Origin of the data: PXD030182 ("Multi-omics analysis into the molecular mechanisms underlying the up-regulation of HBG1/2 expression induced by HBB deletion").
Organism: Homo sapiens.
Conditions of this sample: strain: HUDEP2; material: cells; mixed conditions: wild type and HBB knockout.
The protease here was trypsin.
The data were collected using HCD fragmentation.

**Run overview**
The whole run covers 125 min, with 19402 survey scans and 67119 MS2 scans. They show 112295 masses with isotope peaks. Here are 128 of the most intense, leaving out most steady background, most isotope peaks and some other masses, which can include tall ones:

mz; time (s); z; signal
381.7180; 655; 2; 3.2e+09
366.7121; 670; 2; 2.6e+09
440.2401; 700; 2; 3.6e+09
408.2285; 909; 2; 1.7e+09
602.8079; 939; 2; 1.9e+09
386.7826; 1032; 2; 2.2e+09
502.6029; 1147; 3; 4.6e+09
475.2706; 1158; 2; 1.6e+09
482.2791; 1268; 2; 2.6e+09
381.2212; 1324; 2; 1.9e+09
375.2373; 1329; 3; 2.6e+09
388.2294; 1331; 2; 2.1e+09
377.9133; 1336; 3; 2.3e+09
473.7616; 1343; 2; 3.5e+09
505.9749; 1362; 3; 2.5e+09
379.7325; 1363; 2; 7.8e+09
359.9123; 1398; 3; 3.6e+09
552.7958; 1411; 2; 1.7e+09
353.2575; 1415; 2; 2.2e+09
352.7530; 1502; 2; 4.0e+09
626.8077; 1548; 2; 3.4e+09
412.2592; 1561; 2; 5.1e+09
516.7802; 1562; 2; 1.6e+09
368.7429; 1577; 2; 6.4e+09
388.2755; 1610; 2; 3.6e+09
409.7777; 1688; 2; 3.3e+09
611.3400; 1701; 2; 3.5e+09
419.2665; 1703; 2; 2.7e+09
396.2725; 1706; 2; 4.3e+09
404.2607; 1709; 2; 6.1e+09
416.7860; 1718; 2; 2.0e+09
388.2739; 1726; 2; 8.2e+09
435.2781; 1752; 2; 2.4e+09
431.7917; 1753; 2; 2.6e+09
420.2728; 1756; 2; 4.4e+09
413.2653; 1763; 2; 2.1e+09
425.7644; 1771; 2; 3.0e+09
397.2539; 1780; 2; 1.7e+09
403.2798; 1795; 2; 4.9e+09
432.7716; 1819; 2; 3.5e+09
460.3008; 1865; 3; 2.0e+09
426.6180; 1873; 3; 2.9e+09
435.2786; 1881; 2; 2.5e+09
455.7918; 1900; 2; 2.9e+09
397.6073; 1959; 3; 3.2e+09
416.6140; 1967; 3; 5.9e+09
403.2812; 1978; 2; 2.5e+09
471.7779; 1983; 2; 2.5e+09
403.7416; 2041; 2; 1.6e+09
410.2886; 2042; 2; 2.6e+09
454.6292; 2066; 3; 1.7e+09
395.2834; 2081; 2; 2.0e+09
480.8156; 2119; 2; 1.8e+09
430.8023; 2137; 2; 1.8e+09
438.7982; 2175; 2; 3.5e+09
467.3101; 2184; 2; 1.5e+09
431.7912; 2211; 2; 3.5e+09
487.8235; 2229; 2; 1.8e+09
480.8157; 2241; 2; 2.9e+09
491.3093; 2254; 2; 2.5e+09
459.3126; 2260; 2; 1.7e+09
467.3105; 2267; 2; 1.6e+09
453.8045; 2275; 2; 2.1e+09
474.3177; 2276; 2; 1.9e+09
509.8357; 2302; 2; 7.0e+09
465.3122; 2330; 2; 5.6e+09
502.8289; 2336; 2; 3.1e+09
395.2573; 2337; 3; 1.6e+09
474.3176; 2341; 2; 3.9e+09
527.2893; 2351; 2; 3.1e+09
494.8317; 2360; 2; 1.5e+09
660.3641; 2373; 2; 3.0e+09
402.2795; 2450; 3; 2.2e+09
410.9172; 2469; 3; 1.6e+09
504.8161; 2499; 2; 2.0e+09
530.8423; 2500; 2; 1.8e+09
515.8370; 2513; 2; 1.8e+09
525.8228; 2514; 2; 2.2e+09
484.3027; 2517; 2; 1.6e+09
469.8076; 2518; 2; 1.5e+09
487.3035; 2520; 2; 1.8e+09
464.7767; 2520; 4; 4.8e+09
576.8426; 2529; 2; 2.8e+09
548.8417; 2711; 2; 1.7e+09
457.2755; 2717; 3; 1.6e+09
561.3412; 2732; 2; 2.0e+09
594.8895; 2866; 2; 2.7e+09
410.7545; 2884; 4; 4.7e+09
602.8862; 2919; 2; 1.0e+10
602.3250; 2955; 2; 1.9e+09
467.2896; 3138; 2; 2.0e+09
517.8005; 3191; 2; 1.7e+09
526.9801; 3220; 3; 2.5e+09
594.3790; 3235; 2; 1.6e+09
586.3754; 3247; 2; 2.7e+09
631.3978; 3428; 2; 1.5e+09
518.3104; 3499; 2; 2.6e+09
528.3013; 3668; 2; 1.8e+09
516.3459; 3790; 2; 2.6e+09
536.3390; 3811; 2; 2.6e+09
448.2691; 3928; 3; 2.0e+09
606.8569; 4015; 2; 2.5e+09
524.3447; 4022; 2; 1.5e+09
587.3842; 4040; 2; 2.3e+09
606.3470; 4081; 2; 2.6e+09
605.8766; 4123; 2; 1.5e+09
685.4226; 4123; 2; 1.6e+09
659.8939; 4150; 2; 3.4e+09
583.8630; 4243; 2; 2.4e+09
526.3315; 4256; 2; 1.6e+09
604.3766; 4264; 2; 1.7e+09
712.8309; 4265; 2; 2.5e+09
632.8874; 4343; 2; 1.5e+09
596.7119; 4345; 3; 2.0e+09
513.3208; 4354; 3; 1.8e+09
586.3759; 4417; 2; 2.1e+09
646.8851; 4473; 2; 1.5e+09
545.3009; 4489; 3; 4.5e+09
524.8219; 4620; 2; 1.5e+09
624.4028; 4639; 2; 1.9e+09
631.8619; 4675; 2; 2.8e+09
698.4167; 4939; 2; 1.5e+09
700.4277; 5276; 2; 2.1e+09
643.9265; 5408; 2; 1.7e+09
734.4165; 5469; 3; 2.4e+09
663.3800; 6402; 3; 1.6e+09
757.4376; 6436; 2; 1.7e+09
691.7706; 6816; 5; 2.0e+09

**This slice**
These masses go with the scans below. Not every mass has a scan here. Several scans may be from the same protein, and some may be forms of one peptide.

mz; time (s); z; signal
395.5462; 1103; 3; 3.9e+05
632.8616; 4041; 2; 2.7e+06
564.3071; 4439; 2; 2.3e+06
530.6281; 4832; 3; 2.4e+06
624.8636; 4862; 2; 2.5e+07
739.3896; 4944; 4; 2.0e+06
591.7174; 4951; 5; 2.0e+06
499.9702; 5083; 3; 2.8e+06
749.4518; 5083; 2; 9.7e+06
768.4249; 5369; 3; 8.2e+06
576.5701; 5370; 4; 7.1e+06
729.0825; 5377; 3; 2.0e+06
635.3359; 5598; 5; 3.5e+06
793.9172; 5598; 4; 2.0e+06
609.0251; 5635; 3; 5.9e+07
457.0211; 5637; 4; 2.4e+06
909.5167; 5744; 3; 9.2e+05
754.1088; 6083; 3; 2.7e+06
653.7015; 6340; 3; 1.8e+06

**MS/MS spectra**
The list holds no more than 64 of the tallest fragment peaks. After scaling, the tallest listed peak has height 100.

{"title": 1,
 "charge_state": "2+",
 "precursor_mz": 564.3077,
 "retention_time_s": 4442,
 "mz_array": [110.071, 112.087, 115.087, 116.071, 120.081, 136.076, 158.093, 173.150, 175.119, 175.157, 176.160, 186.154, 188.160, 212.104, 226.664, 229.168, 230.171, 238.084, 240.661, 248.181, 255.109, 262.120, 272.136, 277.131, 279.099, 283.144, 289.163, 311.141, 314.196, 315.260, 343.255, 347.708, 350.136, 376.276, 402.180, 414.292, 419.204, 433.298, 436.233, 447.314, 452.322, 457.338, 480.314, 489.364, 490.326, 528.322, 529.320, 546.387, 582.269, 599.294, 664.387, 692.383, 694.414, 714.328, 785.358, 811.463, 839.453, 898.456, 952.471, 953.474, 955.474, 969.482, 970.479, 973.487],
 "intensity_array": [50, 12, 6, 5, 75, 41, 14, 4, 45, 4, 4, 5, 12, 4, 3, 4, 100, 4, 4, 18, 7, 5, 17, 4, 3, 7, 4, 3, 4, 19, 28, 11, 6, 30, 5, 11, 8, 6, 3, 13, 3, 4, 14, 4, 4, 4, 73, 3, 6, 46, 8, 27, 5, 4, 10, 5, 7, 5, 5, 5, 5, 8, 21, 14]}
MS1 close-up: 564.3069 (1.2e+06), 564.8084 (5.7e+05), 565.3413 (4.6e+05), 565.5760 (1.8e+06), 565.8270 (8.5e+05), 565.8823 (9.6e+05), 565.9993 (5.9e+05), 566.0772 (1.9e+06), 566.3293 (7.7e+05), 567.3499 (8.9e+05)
Putative peptide: (tmt)-LADYFNR
Posterior probability: 0.99
Next best: nothing close
Assigned peaks: tag ion = 230.17, imm. F = 120.08, b_3 = 529.32, y_4 = 599.29, y_1 = 175.12, imm. Y = 136.08, b_1 = 343.26, b_4 = 692.38, a_1 = 315.26, y_2-NH3 = 272.14, y_1-NH3 = 158.09, imm. R-NH3 = 112.09, b_2 = 414.29, y_6 = 785.36, a_4 = 664.39, y_3-NH3 = 419.20, int YF-CO = 283.14, b_5 = 839.45, int ADY = 350.14, y_4-NH3 = 582.27, int FN = 262.12, y_2 = 289.16, y_5 = 714.33, int YF = 311.14, y_3 = 436.23, int DY = 279.10

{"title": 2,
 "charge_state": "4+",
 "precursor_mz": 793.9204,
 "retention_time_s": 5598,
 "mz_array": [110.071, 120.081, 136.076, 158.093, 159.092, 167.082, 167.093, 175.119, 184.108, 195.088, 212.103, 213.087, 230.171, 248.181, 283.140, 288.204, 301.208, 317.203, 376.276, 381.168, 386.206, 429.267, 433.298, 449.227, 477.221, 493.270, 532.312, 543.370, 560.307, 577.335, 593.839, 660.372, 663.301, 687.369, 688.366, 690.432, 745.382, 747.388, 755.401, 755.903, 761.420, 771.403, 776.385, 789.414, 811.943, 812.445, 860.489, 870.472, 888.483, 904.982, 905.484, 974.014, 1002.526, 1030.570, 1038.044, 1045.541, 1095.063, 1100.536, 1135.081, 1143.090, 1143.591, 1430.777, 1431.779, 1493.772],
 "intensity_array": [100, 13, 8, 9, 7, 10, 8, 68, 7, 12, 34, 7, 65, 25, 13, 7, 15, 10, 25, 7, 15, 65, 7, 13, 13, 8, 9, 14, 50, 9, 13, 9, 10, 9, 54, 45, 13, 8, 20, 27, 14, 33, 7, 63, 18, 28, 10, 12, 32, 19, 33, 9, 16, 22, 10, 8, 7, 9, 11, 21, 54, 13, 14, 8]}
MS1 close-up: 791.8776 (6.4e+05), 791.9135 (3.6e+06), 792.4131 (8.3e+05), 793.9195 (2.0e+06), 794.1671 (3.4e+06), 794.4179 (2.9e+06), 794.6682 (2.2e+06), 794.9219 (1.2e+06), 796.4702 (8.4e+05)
Putative peptide: (tmt)-AQMQTVPNAGHWIHADRPQDFIAAIR
Posterior probability: 0.99
Next best: nothing close
Assigned peaks: imm. H = 110.07, y_1 = 175.12, b_2 = 429.27, tag ion = 230.17, b_5 = 789.41, b_4 = 688.37, y_20++ 13C = 1143.59, b_3 = 560.31, y_6 = 690.43, int PN = 212.10, y_15++ 13C = 905.48, b_5-H2O = 771.40, b_6 = 888.48, y_14++ 13C = 812.45, y_13++ 13C = 755.90, y_9 = 1030.57, y_20++ = 1143.09, y_13++ = 755.40, y_15++ = 904.98, y_14++ = 811.94, b_1 = 301.21, a_5 = 761.42, imm. F = 120.08, int PNA = 283.14, y_10++ = 593.84, int PNAGH = 477.22, b_6-H2O = 870.47, int GH = 195.09, int PNAGHW = 663.30, a_6 = 860.49, y_1-NH3 = 158.09, a_4 = 660.37, a_3 = 532.31, b_18+++ = 747.39, int GH-CO = 167.09, imm. W = 159.09, int GHW = 381.17, y_2 = 288.20, int PN-CO = 184.11

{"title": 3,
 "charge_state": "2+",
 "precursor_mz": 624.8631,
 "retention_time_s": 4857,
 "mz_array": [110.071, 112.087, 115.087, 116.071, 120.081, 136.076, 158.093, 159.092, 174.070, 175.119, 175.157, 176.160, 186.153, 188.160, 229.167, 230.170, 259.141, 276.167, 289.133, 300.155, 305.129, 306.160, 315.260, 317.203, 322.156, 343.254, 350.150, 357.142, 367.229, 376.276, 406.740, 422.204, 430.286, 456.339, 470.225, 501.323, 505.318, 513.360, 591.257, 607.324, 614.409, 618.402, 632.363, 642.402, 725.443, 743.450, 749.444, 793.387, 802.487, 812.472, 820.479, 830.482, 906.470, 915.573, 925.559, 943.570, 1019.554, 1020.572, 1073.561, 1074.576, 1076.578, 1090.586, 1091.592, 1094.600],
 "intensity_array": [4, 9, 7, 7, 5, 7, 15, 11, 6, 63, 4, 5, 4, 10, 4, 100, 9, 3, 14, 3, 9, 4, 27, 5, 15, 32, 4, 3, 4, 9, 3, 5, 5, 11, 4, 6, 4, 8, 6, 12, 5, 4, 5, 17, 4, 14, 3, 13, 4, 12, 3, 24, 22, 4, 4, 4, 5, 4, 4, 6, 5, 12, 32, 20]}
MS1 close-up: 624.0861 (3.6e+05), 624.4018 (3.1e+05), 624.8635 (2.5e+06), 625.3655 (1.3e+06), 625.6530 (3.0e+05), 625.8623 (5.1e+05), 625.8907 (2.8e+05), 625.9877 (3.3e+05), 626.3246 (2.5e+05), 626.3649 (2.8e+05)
Putative peptide: (tmt)-ILGETSLMR
Posterior probability: 0.99
Next best: nothing close
Assigned peaks: tag ion = 230.17, y_1 = 175.12, b_1 = 343.25, a_1 = 315.26, b_6 = 830.48, y_8 = 906.47, b_4 = 642.40, y_1-NH3 = 158.09, y_2-NH3 = 289.13, b_5 = 743.45, y_7 = 793.39, b_6-H2O = 812.47, y_5 = 607.32, b_2 = 456.34, imm. R-NH3 = 112.09, b_3 = 513.36, a_4 = 614.41, a_7 = 915.57, y_2 = 306.16, a_6 = 802.49, b_7-H2O = 925.56, b_5-H2O = 725.44, b_7 = 943.57, int LGE = 300.16
Likely interfering peptide: (tmt)-SLAMLEK(tmt) [z=2] - y_1 = 376.28, b_2 = 430.29, b_3 = 501.32, y_2 = 505.32, y_3 = 618.40, b_4 = 632.36, y_4 = 749.44, y_5 = 820.48

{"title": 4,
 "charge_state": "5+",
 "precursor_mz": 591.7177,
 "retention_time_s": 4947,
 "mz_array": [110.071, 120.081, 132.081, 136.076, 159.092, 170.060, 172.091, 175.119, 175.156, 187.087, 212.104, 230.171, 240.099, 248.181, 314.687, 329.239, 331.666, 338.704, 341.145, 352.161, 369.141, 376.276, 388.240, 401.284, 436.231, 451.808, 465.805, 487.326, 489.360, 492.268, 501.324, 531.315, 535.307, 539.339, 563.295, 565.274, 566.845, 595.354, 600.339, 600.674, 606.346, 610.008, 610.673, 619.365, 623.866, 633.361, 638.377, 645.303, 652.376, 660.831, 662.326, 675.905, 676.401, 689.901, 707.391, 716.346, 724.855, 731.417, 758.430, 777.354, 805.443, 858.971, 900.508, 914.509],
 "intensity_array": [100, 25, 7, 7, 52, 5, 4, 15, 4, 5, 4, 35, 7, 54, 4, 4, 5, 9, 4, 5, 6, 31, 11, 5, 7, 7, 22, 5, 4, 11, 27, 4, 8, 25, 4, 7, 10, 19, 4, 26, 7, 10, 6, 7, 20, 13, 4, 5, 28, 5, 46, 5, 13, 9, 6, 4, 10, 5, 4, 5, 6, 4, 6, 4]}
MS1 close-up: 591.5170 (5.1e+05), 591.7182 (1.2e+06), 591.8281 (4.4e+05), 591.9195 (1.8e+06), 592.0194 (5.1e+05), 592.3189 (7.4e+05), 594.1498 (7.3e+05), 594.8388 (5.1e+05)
Putative peptide: (tmt)-K(tmt)LTEAMGGGWQQEQFEHYK(tmt)
Posterior probability: 0.99
Next best: nothing close
Assigned peaks: imm. H = 110.07, imm. W = 159.09, tag ion = 230.17, y_1 = 376.28, b_9++ = 652.38, b_5++ = 501.32, imm. F = 120.08, y_2 = 539.34, b_4++ = 465.81, b_8++ = 623.87, b_7++ = 595.35, y_3 = 676.40, y_9-NH3++ = 724.86, b_6++ = 566.85, y_3++ = 338.70, imm. Y = 136.08, y_4 = 805.44, b_3++ = 401.28, y_8-NH3++ = 660.83

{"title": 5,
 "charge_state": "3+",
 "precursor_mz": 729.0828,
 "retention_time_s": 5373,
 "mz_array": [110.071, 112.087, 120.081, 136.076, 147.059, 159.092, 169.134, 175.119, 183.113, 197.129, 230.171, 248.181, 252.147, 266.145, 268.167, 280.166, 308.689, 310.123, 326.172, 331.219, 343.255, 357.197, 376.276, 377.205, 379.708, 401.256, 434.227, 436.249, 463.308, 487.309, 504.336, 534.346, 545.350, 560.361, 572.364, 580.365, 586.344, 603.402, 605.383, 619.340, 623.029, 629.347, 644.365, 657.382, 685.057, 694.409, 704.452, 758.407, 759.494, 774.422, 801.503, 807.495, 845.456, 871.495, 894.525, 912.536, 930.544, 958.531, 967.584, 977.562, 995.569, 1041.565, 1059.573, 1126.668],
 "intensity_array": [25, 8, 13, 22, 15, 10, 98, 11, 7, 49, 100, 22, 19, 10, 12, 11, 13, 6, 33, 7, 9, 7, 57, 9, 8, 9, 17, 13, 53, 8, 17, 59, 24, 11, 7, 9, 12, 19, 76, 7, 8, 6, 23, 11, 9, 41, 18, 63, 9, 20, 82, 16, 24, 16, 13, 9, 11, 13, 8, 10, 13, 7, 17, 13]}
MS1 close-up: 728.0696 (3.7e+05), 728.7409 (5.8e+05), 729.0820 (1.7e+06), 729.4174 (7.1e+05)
Putative peptide: (tmt)-M(ox)GPLNISTPVEPVAASK(tmt)
Posterior probability: 0.99
Next best: nothing close
Assigned peaks: tag ion = 230.17, y_6 = 801.50, y_4 = 605.38, b_5 = 758.41, y_3 = 534.35, y_1 = 376.28, y_2 = 463.31, b_5-CH4SO = 694.41, int PVE = 326.17, b_4 = 644.37, y_5 = 704.45, b_8 = 1059.57, b_2 = 434.23, b_6 = 871.50, b_6-CH4SO = 807.50, b_7 = 958.53, y_9 = 1126.67, b_8-CH4SO = 995.57, b_7-CH4SO = 894.53, int GPL = 268.17, y_7 = 930.54, y_7-H2O = 912.54, y_6++ = 401.26, b_1 = 377.21, b_4-CH4SO = 580.37, b_8-H2O = 1041.57

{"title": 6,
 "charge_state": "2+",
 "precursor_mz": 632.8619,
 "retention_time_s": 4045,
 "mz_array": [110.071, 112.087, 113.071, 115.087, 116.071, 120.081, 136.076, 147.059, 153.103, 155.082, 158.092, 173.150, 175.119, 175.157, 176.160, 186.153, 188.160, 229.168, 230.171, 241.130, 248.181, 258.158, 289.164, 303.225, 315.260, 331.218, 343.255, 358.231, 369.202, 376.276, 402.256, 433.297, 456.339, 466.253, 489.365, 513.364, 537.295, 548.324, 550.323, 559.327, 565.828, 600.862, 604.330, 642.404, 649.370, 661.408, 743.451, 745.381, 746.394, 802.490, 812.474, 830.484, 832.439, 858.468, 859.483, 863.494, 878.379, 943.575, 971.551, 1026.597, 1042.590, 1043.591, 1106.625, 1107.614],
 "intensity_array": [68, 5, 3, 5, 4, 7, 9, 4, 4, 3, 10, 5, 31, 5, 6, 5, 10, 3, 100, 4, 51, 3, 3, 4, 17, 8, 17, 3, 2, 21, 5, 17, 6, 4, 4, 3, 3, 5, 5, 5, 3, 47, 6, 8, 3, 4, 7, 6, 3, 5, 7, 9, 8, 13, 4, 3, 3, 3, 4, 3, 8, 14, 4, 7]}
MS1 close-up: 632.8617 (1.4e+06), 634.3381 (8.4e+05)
Compared with scan 3, the neutral mass is about 16.00 Da heavier. The peaks in common include scan 3's b_1, b_2, b_3, b_4, b_5, b_6, b_7 and y_1.
Putative peptide: (tmt)-ILGETSLM(ox)R
Posterior probability: 0.99
Next best: nothing close
Assigned peaks: tag ion = 230.17, prec-CH4SO++ = 600.86, y_1 = 175.12, a_1 = 315.26, b_1 = 343.26, y_8-CH4SO = 858.47, y_1-NH3 = 158.09, b_6 = 830.48, b_4 = 642.40, b_5 = 743.45, b_6-H2O = 812.47, y_7-CH4SO = 745.38, b_2 = 456.34, imm. R-NH3 = 112.09, a_6 = 802.49, b_3 = 513.36, y_2-CH4SO = 258.16, b_7 = 943.58

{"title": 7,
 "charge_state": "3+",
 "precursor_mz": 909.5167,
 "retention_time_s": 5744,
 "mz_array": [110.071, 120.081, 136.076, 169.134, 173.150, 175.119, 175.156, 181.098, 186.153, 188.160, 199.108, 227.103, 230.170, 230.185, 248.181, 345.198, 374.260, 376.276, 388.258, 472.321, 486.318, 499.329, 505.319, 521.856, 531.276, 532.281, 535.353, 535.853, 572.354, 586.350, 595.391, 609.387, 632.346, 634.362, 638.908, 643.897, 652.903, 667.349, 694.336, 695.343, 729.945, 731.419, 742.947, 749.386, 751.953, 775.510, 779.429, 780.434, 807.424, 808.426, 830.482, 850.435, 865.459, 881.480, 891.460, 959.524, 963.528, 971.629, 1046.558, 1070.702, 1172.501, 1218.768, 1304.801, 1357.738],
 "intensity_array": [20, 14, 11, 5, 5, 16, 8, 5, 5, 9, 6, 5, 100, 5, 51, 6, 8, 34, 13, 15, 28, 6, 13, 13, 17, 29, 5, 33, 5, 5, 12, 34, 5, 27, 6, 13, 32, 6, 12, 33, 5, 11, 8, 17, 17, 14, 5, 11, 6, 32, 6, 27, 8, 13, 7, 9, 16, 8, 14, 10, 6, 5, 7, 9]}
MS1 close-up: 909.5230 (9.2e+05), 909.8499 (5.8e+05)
Putative peptide: (tmt)-STK(tmt)PVVFSPTLM(ox)LTDEEK(tmt) with an M+1 precursor
Posterior probability: 0.99
Next best: nothing close
Assigned peaks: tag ion = 230.17, b_7++ = 609.39, y_1 = 376.28, b_6++ = 535.85, b_8++ = 652.90, b_5++ = 486.32, y_5 = 850.44, y_3 = 634.36, b_10++ = 751.95, y_4 = 749.39, y_6 = 963.53, b_3 = 775.51, imm. F = 120.08, y_7-CH4SO = 1046.56, b_3++ = 388.26, b_8-H2O++ = 643.90, y_2 = 505.32, b_6 = 1070.70, y_10-CH4SO = 1357.74, b_5 = 971.63, b_10-H2O++ = 742.95, b_8 = 1304.80

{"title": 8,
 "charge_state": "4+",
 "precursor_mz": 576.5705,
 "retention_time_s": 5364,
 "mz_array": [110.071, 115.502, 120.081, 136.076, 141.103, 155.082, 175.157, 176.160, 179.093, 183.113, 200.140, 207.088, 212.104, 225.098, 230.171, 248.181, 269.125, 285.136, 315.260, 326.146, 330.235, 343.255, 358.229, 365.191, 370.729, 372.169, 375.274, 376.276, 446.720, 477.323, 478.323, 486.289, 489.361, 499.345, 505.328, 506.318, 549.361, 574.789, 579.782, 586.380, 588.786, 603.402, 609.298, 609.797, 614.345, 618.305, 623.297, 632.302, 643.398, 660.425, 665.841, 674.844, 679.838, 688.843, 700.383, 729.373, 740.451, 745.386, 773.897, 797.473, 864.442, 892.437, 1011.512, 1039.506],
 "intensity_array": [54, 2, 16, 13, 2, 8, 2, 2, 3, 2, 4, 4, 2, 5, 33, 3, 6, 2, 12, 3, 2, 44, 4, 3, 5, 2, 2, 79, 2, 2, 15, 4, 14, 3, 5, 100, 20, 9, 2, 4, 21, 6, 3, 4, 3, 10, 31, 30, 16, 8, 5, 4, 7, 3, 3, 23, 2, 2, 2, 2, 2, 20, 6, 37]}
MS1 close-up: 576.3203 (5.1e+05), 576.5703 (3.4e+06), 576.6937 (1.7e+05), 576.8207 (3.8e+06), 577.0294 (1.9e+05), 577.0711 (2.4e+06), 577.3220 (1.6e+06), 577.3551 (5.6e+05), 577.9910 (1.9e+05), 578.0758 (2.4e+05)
Putative peptide: (tmt)-QQQDYFHSILGPGNIK(tmt)
Posterior probability: 0.99
Next best: nothing close
Assigned peaks: y_1 = 376.28, imm. H = 110.07, b_6 = 1039.51, tag ion = 230.17, b_8-H2O++ = 623.30, b_8++ = 632.30, b_4 = 729.37, b_7++ = 588.79, b_5 = 892.44, imm. F = 120.08, y_4-NH3 = 643.40, y_2 = 489.36, imm. Y = 136.08, y_4 = 660.43, int GP = 155.08, b_9-H2O++ = 679.84, int PGN = 269.13, y_3 = 603.40, a_6 = 1011.51, int HS = 225.10, y_5-NH3++ = 370.73, b_1 = 358.23, y_3-NH3 = 586.38, int HS-H2O = 207.09, b_2 = 486.29, b_3 = 614.35, int GPGN = 326.15, b_9++ = 688.84, b_11++ = 773.90, a_5 = 864.44, int FH = 285.14, int GPG = 212.10, b_10++ = 745.39, y_5-NH3 = 740.45, int FHS = 372.17, b_7-H2O++ = 579.78, a_1 = 330.24, y_6-NH3 = 797.47

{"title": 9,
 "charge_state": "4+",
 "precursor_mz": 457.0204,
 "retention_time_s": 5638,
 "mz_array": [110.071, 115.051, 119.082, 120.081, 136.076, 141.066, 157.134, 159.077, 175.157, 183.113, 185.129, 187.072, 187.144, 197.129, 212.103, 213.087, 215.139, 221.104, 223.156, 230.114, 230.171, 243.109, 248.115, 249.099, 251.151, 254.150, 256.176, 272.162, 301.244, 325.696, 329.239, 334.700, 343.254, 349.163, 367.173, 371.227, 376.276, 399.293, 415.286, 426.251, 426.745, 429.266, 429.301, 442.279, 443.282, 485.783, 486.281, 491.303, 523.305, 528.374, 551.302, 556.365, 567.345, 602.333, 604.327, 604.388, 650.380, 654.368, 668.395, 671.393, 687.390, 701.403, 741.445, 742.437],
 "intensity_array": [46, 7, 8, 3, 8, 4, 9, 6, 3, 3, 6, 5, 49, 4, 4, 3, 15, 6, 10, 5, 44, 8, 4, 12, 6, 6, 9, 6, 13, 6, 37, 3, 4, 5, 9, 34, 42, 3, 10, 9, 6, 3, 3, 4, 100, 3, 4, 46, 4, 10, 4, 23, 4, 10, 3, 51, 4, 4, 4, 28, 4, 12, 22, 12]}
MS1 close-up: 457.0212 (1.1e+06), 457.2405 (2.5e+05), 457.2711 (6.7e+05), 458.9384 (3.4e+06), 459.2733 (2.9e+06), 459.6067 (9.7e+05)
Putative peptide: (tmt)-VNLDALTQHLDK(tmt)
Posterior probability: 0.99
Next best: nothing close
Assigned peaks: b_2 = 443.28, y_3 = 604.39, int LT-CO = 187.14, imm. H = 110.07, y_2 = 491.30, tag ion = 230.17, y_1 = 376.28, b_1 = 329.24, y_4++ = 371.23, b_4 = 671.39, b_3 = 556.37, y_4 = 741.45, int LT = 215.14, a_1 = 301.24, b_5 = 742.44, b_9-H2O++ = 602.33, a_3 = 528.37, a_2 = 415.29, int HL-CO = 223.16, b_2-NH3 = 426.25, int AL-CO = 157.13, int TQH = 367.17, int AL = 185.13, int HL = 251.15, int DA-CO = 159.08, y_5-NH3++ = 426.75, int TQ = 230.11, int DA = 187.07, int TQH-H2O = 349.16, b_4-NH3 = 654.37, y_6++ 13C = 486.28, int LT-H2O = 197.13, int TQ-H2O = 212.10, y_6++ = 485.78

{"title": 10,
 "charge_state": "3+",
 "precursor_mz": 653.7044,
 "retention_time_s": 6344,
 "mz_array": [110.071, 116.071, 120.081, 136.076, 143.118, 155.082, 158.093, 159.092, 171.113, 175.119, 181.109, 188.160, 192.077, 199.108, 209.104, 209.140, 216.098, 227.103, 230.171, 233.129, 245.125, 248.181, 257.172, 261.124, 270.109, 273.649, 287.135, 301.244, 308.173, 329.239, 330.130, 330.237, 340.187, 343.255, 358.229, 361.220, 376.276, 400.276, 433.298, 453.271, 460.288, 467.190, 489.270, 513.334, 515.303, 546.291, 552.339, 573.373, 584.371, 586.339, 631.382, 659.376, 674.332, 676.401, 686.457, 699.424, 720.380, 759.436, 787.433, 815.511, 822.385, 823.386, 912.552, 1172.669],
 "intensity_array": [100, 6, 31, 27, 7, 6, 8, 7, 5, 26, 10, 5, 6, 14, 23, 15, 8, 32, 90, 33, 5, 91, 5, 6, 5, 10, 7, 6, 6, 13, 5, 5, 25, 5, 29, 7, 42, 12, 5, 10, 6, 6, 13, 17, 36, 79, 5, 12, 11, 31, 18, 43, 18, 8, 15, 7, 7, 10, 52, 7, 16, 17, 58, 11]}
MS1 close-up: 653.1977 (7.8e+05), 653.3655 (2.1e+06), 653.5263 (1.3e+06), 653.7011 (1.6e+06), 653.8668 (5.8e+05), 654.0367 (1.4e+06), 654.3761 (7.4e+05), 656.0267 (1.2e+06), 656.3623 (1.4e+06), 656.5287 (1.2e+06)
Putative peptide: (tmt)-QMGLQPYPEILVVSR
Posterior probability: 0.99
Next best: nothing close
Assigned peaks: tag ion = 230.17, b_3 = 546.29, y_8 = 912.55, b_5 = 787.43, b_4 = 659.38, b_1 = 358.23, imm. Y = 136.08, y_1 = 175.12, int PEI = 340.19, a_4 = 631.38, y_6 = 686.46, b_2 = 489.27, y_5 = 573.37, y_10 = 1172.67, int PEIL = 453.27, a_5 = 759.44, y_1-NH3 = 158.09, y_3 = 361.22, y_4 = 460.29, int PEILV = 552.34, a_1 = 330.24, y_2-NH3 = 245.13

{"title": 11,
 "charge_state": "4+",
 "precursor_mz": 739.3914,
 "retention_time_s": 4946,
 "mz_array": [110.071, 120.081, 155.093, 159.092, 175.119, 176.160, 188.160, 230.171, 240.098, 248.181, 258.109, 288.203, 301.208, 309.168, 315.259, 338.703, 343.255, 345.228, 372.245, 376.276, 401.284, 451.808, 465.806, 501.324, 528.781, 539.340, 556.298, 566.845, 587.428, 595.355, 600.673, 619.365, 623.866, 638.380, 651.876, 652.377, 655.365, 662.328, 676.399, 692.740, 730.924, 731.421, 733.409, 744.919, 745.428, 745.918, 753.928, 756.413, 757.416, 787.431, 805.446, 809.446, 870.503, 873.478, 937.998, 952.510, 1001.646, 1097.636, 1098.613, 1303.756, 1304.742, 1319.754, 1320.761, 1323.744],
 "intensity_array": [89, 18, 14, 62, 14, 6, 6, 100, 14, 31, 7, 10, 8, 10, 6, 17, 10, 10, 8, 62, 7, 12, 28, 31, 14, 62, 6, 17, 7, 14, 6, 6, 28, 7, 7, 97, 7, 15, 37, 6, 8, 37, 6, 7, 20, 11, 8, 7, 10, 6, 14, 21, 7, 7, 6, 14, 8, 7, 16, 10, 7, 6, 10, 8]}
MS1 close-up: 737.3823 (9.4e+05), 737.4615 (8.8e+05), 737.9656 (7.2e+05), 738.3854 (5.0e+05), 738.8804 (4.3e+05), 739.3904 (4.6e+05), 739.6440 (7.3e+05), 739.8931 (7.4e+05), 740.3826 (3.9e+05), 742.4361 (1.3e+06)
Same neutral mass as scan 4, in a different charge state and at about the same time. The peaks in common include scan 4's b_7++, b_8++, b_9++, y_1, y_2, y_3, y_3++ and y_4.
Putative peptide: (tmt)-K(tmt)LTEAMGGGWQQEQFEHYK(tmt)
Posterior probability: 0.99
Next best: nothing close
Assigned peaks: tag ion = 230.17, b_9++ = 652.38, imm. H = 110.07, y_1 = 376.28, imm. W = 159.09, y_2 = 539.34, y_3 = 676.40, b_5++ = 501.32, b_4++ = 465.81, b_8++ = 623.87, b_11++ = 809.45, imm. F = 120.08, y_3++ = 338.70, b_6++ = 566.85, y_4 = 805.45, y_5 = 952.51, int QE-H2O = 240.10, b_7++ = 595.36, b_9 = 1303.76, b_5 = 1001.65, b_3++ = 401.28, int QE = 258.11, b_1 = 587.43, b_12++ = 873.48, b_13++ = 938.00, y_4-H2O = 787.43

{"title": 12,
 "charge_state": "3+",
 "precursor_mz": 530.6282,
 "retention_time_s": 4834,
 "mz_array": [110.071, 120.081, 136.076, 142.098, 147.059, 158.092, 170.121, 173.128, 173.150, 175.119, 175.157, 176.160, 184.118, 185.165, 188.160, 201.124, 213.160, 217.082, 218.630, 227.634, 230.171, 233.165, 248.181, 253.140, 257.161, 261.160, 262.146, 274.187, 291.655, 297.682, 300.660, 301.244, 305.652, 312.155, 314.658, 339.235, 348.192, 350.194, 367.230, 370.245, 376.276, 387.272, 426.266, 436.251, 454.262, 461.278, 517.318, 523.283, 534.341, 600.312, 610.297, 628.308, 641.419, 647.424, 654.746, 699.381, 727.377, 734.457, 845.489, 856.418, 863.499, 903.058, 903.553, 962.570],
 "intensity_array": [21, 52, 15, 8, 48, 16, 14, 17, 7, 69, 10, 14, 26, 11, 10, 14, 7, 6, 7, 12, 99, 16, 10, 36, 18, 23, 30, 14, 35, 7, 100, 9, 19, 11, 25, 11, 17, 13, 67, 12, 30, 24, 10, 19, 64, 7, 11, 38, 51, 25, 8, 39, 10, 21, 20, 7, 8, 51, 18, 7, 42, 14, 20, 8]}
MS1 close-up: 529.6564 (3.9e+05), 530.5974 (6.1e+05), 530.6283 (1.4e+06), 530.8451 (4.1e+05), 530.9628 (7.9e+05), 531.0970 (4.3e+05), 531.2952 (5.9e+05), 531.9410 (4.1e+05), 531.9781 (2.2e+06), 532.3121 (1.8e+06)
Putative peptide: [+229.1629]-HSC[+71.0371]VESLFLVR
Posterior probability: 0.90
Next best: nothing close
Assigned peaks: tag ion = 230.17, y_1 = 175.12, b_1 = 367.23, b_2 = 454.26, imm. F = 120.08, y_6 = 734.46, y_4 = 534.34, y_7 = 863.50, b_3 = 628.31, b_1++ = 184.12, b_3++ = 314.66, a_3 = 600.31, y_3 = 387.27, int LF = 261.16, y_5 = 647.42, imm. H = 110.07, b_3-H2O++ = 305.65, b_2-H2O = 436.25, y_2-NH3 = 257.16, y_7-H2O = 845.49, int SLF = 348.19, int SL-CO = 173.13, y_1-NH3 = 158.09, int LF-CO = 233.17, int SL = 201.12, y_2 = 274.19, y_3-NH3 = 370.25, b_2++ = 227.63, int LV-CO = 185.17, y_4-NH3 = 517.32, a_1 = 339.24, a_2 = 426.27, b_4 = 727.38, b_3-H2O = 610.30, y_8 = 962.57, int SLFL = 461.28, b_2-H2O++ = 218.63, b_10-H2O++ = 699.38, int LV = 213.16, b_5 = 856.42, int ES = 217.08

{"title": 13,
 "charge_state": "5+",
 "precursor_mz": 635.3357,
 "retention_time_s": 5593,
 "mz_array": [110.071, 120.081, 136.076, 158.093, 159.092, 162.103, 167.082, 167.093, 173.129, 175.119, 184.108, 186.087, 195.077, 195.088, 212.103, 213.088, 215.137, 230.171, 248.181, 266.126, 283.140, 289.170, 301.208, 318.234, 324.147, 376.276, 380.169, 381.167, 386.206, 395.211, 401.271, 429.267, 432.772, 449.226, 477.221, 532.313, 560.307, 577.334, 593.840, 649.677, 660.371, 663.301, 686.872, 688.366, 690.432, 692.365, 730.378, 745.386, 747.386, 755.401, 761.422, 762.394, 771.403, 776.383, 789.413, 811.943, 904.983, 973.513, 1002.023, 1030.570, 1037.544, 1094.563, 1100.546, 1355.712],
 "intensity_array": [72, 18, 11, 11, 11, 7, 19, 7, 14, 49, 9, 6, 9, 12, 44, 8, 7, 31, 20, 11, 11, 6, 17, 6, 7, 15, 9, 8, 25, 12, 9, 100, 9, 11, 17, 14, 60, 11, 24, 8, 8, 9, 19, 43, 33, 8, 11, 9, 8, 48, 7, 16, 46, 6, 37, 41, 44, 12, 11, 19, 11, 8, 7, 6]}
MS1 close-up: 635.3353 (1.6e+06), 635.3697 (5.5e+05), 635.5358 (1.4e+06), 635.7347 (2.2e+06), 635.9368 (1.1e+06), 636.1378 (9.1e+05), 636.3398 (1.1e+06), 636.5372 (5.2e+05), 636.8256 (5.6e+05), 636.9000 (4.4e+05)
The same neutral mass as scan 2, at another charge and at about the same time. Shared peaks include that scan's b_18+++, y_1, y_6, y_9, y_10++, y_13++, y_14++ and y_15++.
Putative peptide: (tmt)-AQMQTVPNAGHWIHADRPQDFIAAIR
Posterior probability: 0.99
Next best: nothing close
Assigned peaks: b_2 = 429.27, imm. H = 110.07, b_3 = 560.31, y_1 = 175.12, y_13++ = 755.40, b_5-H2O = 771.40, int PN = 212.10, y_15++ = 904.98, b_4 = 688.37, y_14++ = 811.94, b_5 = 789.41, y_6 = 690.43, tag ion = 230.17, y_10++ = 593.84, y_12++ = 686.87, y_9 = 1030.57, imm. F = 120.08, b_1 = 301.21, int PNAGH = 477.22, y_20+++ = 762.39, a_3 = 532.31, int GH = 195.09, y_16++ = 973.51, int PNA = 283.14, y_1-NH3 = 158.09, y_17++ = 1002.02, int AGH = 266.13, y_18++ = 1037.54, imm. W = 159.09, int PN-CO = 184.11, int NAGH = 380.17, a_2 = 401.27, int PNAGHW = 663.30, y_19++ = 1094.56, int GHW = 381.17, a_4 = 660.37, b_18+++ = 747.39, int GH-CO = 167.09, int HW = 324.15, a_5 = 761.42, y_12-NH3 = 1355.71, int NA = 186.09

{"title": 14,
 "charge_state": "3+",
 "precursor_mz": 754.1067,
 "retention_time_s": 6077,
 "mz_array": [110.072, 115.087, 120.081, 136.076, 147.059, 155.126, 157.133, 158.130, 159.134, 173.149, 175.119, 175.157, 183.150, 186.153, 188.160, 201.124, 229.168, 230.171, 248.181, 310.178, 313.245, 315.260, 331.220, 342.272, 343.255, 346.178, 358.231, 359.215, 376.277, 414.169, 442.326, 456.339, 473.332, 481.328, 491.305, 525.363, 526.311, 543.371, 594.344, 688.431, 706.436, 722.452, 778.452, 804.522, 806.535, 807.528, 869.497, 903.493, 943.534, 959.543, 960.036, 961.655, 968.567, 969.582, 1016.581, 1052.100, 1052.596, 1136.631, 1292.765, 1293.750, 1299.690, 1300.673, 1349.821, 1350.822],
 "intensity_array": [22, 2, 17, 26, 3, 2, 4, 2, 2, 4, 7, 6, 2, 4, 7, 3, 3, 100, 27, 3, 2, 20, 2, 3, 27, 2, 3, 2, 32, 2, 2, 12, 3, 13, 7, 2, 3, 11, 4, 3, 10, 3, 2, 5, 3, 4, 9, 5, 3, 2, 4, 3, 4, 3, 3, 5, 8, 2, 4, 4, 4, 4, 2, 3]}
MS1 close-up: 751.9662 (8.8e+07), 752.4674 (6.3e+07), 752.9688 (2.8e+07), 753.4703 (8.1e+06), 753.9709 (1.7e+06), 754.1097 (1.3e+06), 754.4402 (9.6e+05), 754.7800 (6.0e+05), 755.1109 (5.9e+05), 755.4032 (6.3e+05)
Putative peptide: (tmt)-IISYYVSEDLK(tmt)DK(tmt)
Posterior probability: 0.99
Next best: nothing close
Assigned peaks: tag ion = 230.17, y_1 = 376.28, b_1 = 343.26, imm. Y = 136.08, a_1 = 315.26, y_4++ = 481.33, b_2 = 456.34, b_3 = 543.37, b_4 = 706.44, b_5 = 869.50, y_2 = 491.31, b_6 = 968.57, y_7 = 1292.77, b_4-H2O = 688.43, y_4 = 961.66, y_12++ = 959.54, b_3-H2O = 525.36, int SYY = 414.17

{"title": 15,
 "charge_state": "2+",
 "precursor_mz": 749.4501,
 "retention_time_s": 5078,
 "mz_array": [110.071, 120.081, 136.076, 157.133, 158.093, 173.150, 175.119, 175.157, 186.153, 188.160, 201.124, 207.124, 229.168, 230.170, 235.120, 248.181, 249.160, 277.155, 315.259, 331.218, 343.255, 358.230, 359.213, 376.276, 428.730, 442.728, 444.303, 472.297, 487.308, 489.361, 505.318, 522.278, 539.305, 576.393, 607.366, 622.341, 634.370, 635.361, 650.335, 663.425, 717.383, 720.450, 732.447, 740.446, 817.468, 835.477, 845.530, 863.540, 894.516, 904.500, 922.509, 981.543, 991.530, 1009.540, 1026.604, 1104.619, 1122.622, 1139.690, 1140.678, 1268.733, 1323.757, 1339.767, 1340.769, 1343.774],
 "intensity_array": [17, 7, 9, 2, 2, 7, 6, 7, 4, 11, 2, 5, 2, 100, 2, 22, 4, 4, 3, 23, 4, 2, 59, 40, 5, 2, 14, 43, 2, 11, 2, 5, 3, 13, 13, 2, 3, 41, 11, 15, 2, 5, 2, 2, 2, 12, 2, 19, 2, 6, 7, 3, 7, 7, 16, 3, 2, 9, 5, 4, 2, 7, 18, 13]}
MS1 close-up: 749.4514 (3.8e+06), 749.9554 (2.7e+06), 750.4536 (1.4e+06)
Putative peptide: (tmt)-ELYLSSSLK(tmt)
Posterior probability: 0.99
Next best: nothing close
Assigned peaks: tag ion = 230.17, b_1 = 359.21, b_2 = 472.30, b_3 = 635.36, y_1 = 376.28, a_1 = 331.22, y_6 = 863.54, y_7 = 1026.60, y_4 = 663.43, a_2 = 444.30, a_3 = 607.37, y_3 = 576.39, b_5 = 835.48, y_2 = 489.36, imm. Y = 136.08, y_8 = 1139.69, b_6 = 922.51, b_7 = 1009.54, b_7-H2O = 991.53, b_6-H2O = 904.50, int LY-CO = 249.16, int LY = 277.16, b_8-H2O = 1104.62, a_7 = 981.54, prec-H2O++ = 740.45, y_5-H2O = 732.45, b_8 = 1122.62, b_5-H2O = 817.47, y_6-H2O = 845.53, int LS = 201.12, a_6 = 894.52

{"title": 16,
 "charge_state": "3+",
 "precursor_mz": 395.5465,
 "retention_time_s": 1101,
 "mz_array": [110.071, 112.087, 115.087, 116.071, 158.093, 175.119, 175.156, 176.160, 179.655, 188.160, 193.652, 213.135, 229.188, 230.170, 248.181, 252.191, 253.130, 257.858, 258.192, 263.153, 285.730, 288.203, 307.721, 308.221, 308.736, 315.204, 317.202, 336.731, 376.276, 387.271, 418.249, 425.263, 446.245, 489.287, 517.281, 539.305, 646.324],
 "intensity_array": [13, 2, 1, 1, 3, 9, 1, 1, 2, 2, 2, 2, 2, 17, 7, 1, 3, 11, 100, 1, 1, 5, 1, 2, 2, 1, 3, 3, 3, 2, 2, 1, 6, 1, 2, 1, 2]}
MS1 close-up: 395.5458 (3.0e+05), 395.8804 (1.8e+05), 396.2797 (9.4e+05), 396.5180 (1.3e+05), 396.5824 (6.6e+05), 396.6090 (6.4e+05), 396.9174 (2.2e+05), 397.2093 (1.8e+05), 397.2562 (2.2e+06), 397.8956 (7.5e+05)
Putative peptide: (tmt)-SEAENHIR
Posterior probability: 0.99
Next best: nothing close
Assigned peaks: tag ion = 230.17, imm. H = 110.07, y_1 = 175.12, b_2 = 446.25, y_2 = 288.20, y_1-NH3 = 158.09, b_1 = 317.20, b_3 = 517.28, a_2 = 418.25, imm. R-NH3 = 112.09, y_3++ = 213.14, b_4 = 646.32, y_3 = 425.26, y_4 = 539.31, a_3 = 489.29

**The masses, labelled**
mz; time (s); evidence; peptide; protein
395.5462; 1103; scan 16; (tmt)-SEAENHIR; CEP128
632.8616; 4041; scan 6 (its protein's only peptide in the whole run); (tmt)-ILGETSLM(ox)R; CHEK2 (rests on one peptide)
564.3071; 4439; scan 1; (tmt)-LADYFNR; USP8
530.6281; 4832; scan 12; [+229.1629]-HSC[+71.0371]VESLFLVR; NDC1
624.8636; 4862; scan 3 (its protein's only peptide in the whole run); (tmt)-ILGETSLMR; CHEK2 (rests on one peptide)
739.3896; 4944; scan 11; (tmt)-K(tmt)LTEAMGGGWQQEQFEHYK(tmt); SWAP70
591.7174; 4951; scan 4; (tmt)-K(tmt)LTEAMGGGWQQEQFEHYK(tmt); SWAP70
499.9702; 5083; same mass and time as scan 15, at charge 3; (tmt)-ELYLSSSLK(tmt); USP8
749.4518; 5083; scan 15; (tmt)-ELYLSSSLK(tmt); USP8
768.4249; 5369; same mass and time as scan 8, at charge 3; (tmt)-QQQDYFHSILGPGNIK(tmt); USP8
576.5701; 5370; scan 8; (tmt)-QQQDYFHSILGPGNIK(tmt); USP8
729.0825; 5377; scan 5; (tmt)-M(ox)GPLNISTPVEPVAASK(tmt); USP8
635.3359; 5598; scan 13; (tmt)-AQMQTVPNAGHWIHADRPQDFIAAIR; ABHD11
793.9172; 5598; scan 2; (tmt)-AQMQTVPNAGHWIHADRPQDFIAAIR; ABHD11
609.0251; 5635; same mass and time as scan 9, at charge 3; (tmt)-VNLDALTQHLDK(tmt); ABHD11
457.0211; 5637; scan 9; (tmt)-VNLDALTQHLDK(tmt); ABHD11
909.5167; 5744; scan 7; (tmt)-STK(tmt)PVVFSPTLM(ox)LTDEEK(tmt) with an M+1 precursor; USP8
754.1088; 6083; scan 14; (tmt)-IISYYVSEDLK(tmt)DK(tmt); SWAP70
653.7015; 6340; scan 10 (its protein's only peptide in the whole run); (tmt)-QMGLQPYPEILVVSR; RIPK2 (rests on one peptide)

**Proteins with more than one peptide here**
- Scans 1, 5, 7, 8 and 15: 5 peptides of Ubiquitin carboxyl-terminal hydrolase 8 (USP8, P40818). These scans cover residues 10-18, 81-96, 372-388, 445-462 and 801-807 of its 1118 residues.
- Scans 2, 9 and 13: 2 peptides of sn-1-specific diacylglycerol lipase ABHD11 (ABHD11, Q8NFV4). These scans cover residues 225-236 and 277-302 of its 306 residues.
- Scans 4, 11 and 14: 2 peptides of Switch-associated protein 70 (SWAP70, Q9UH65). These scans cover residues 145-163 and 238-250 of its 585 residues.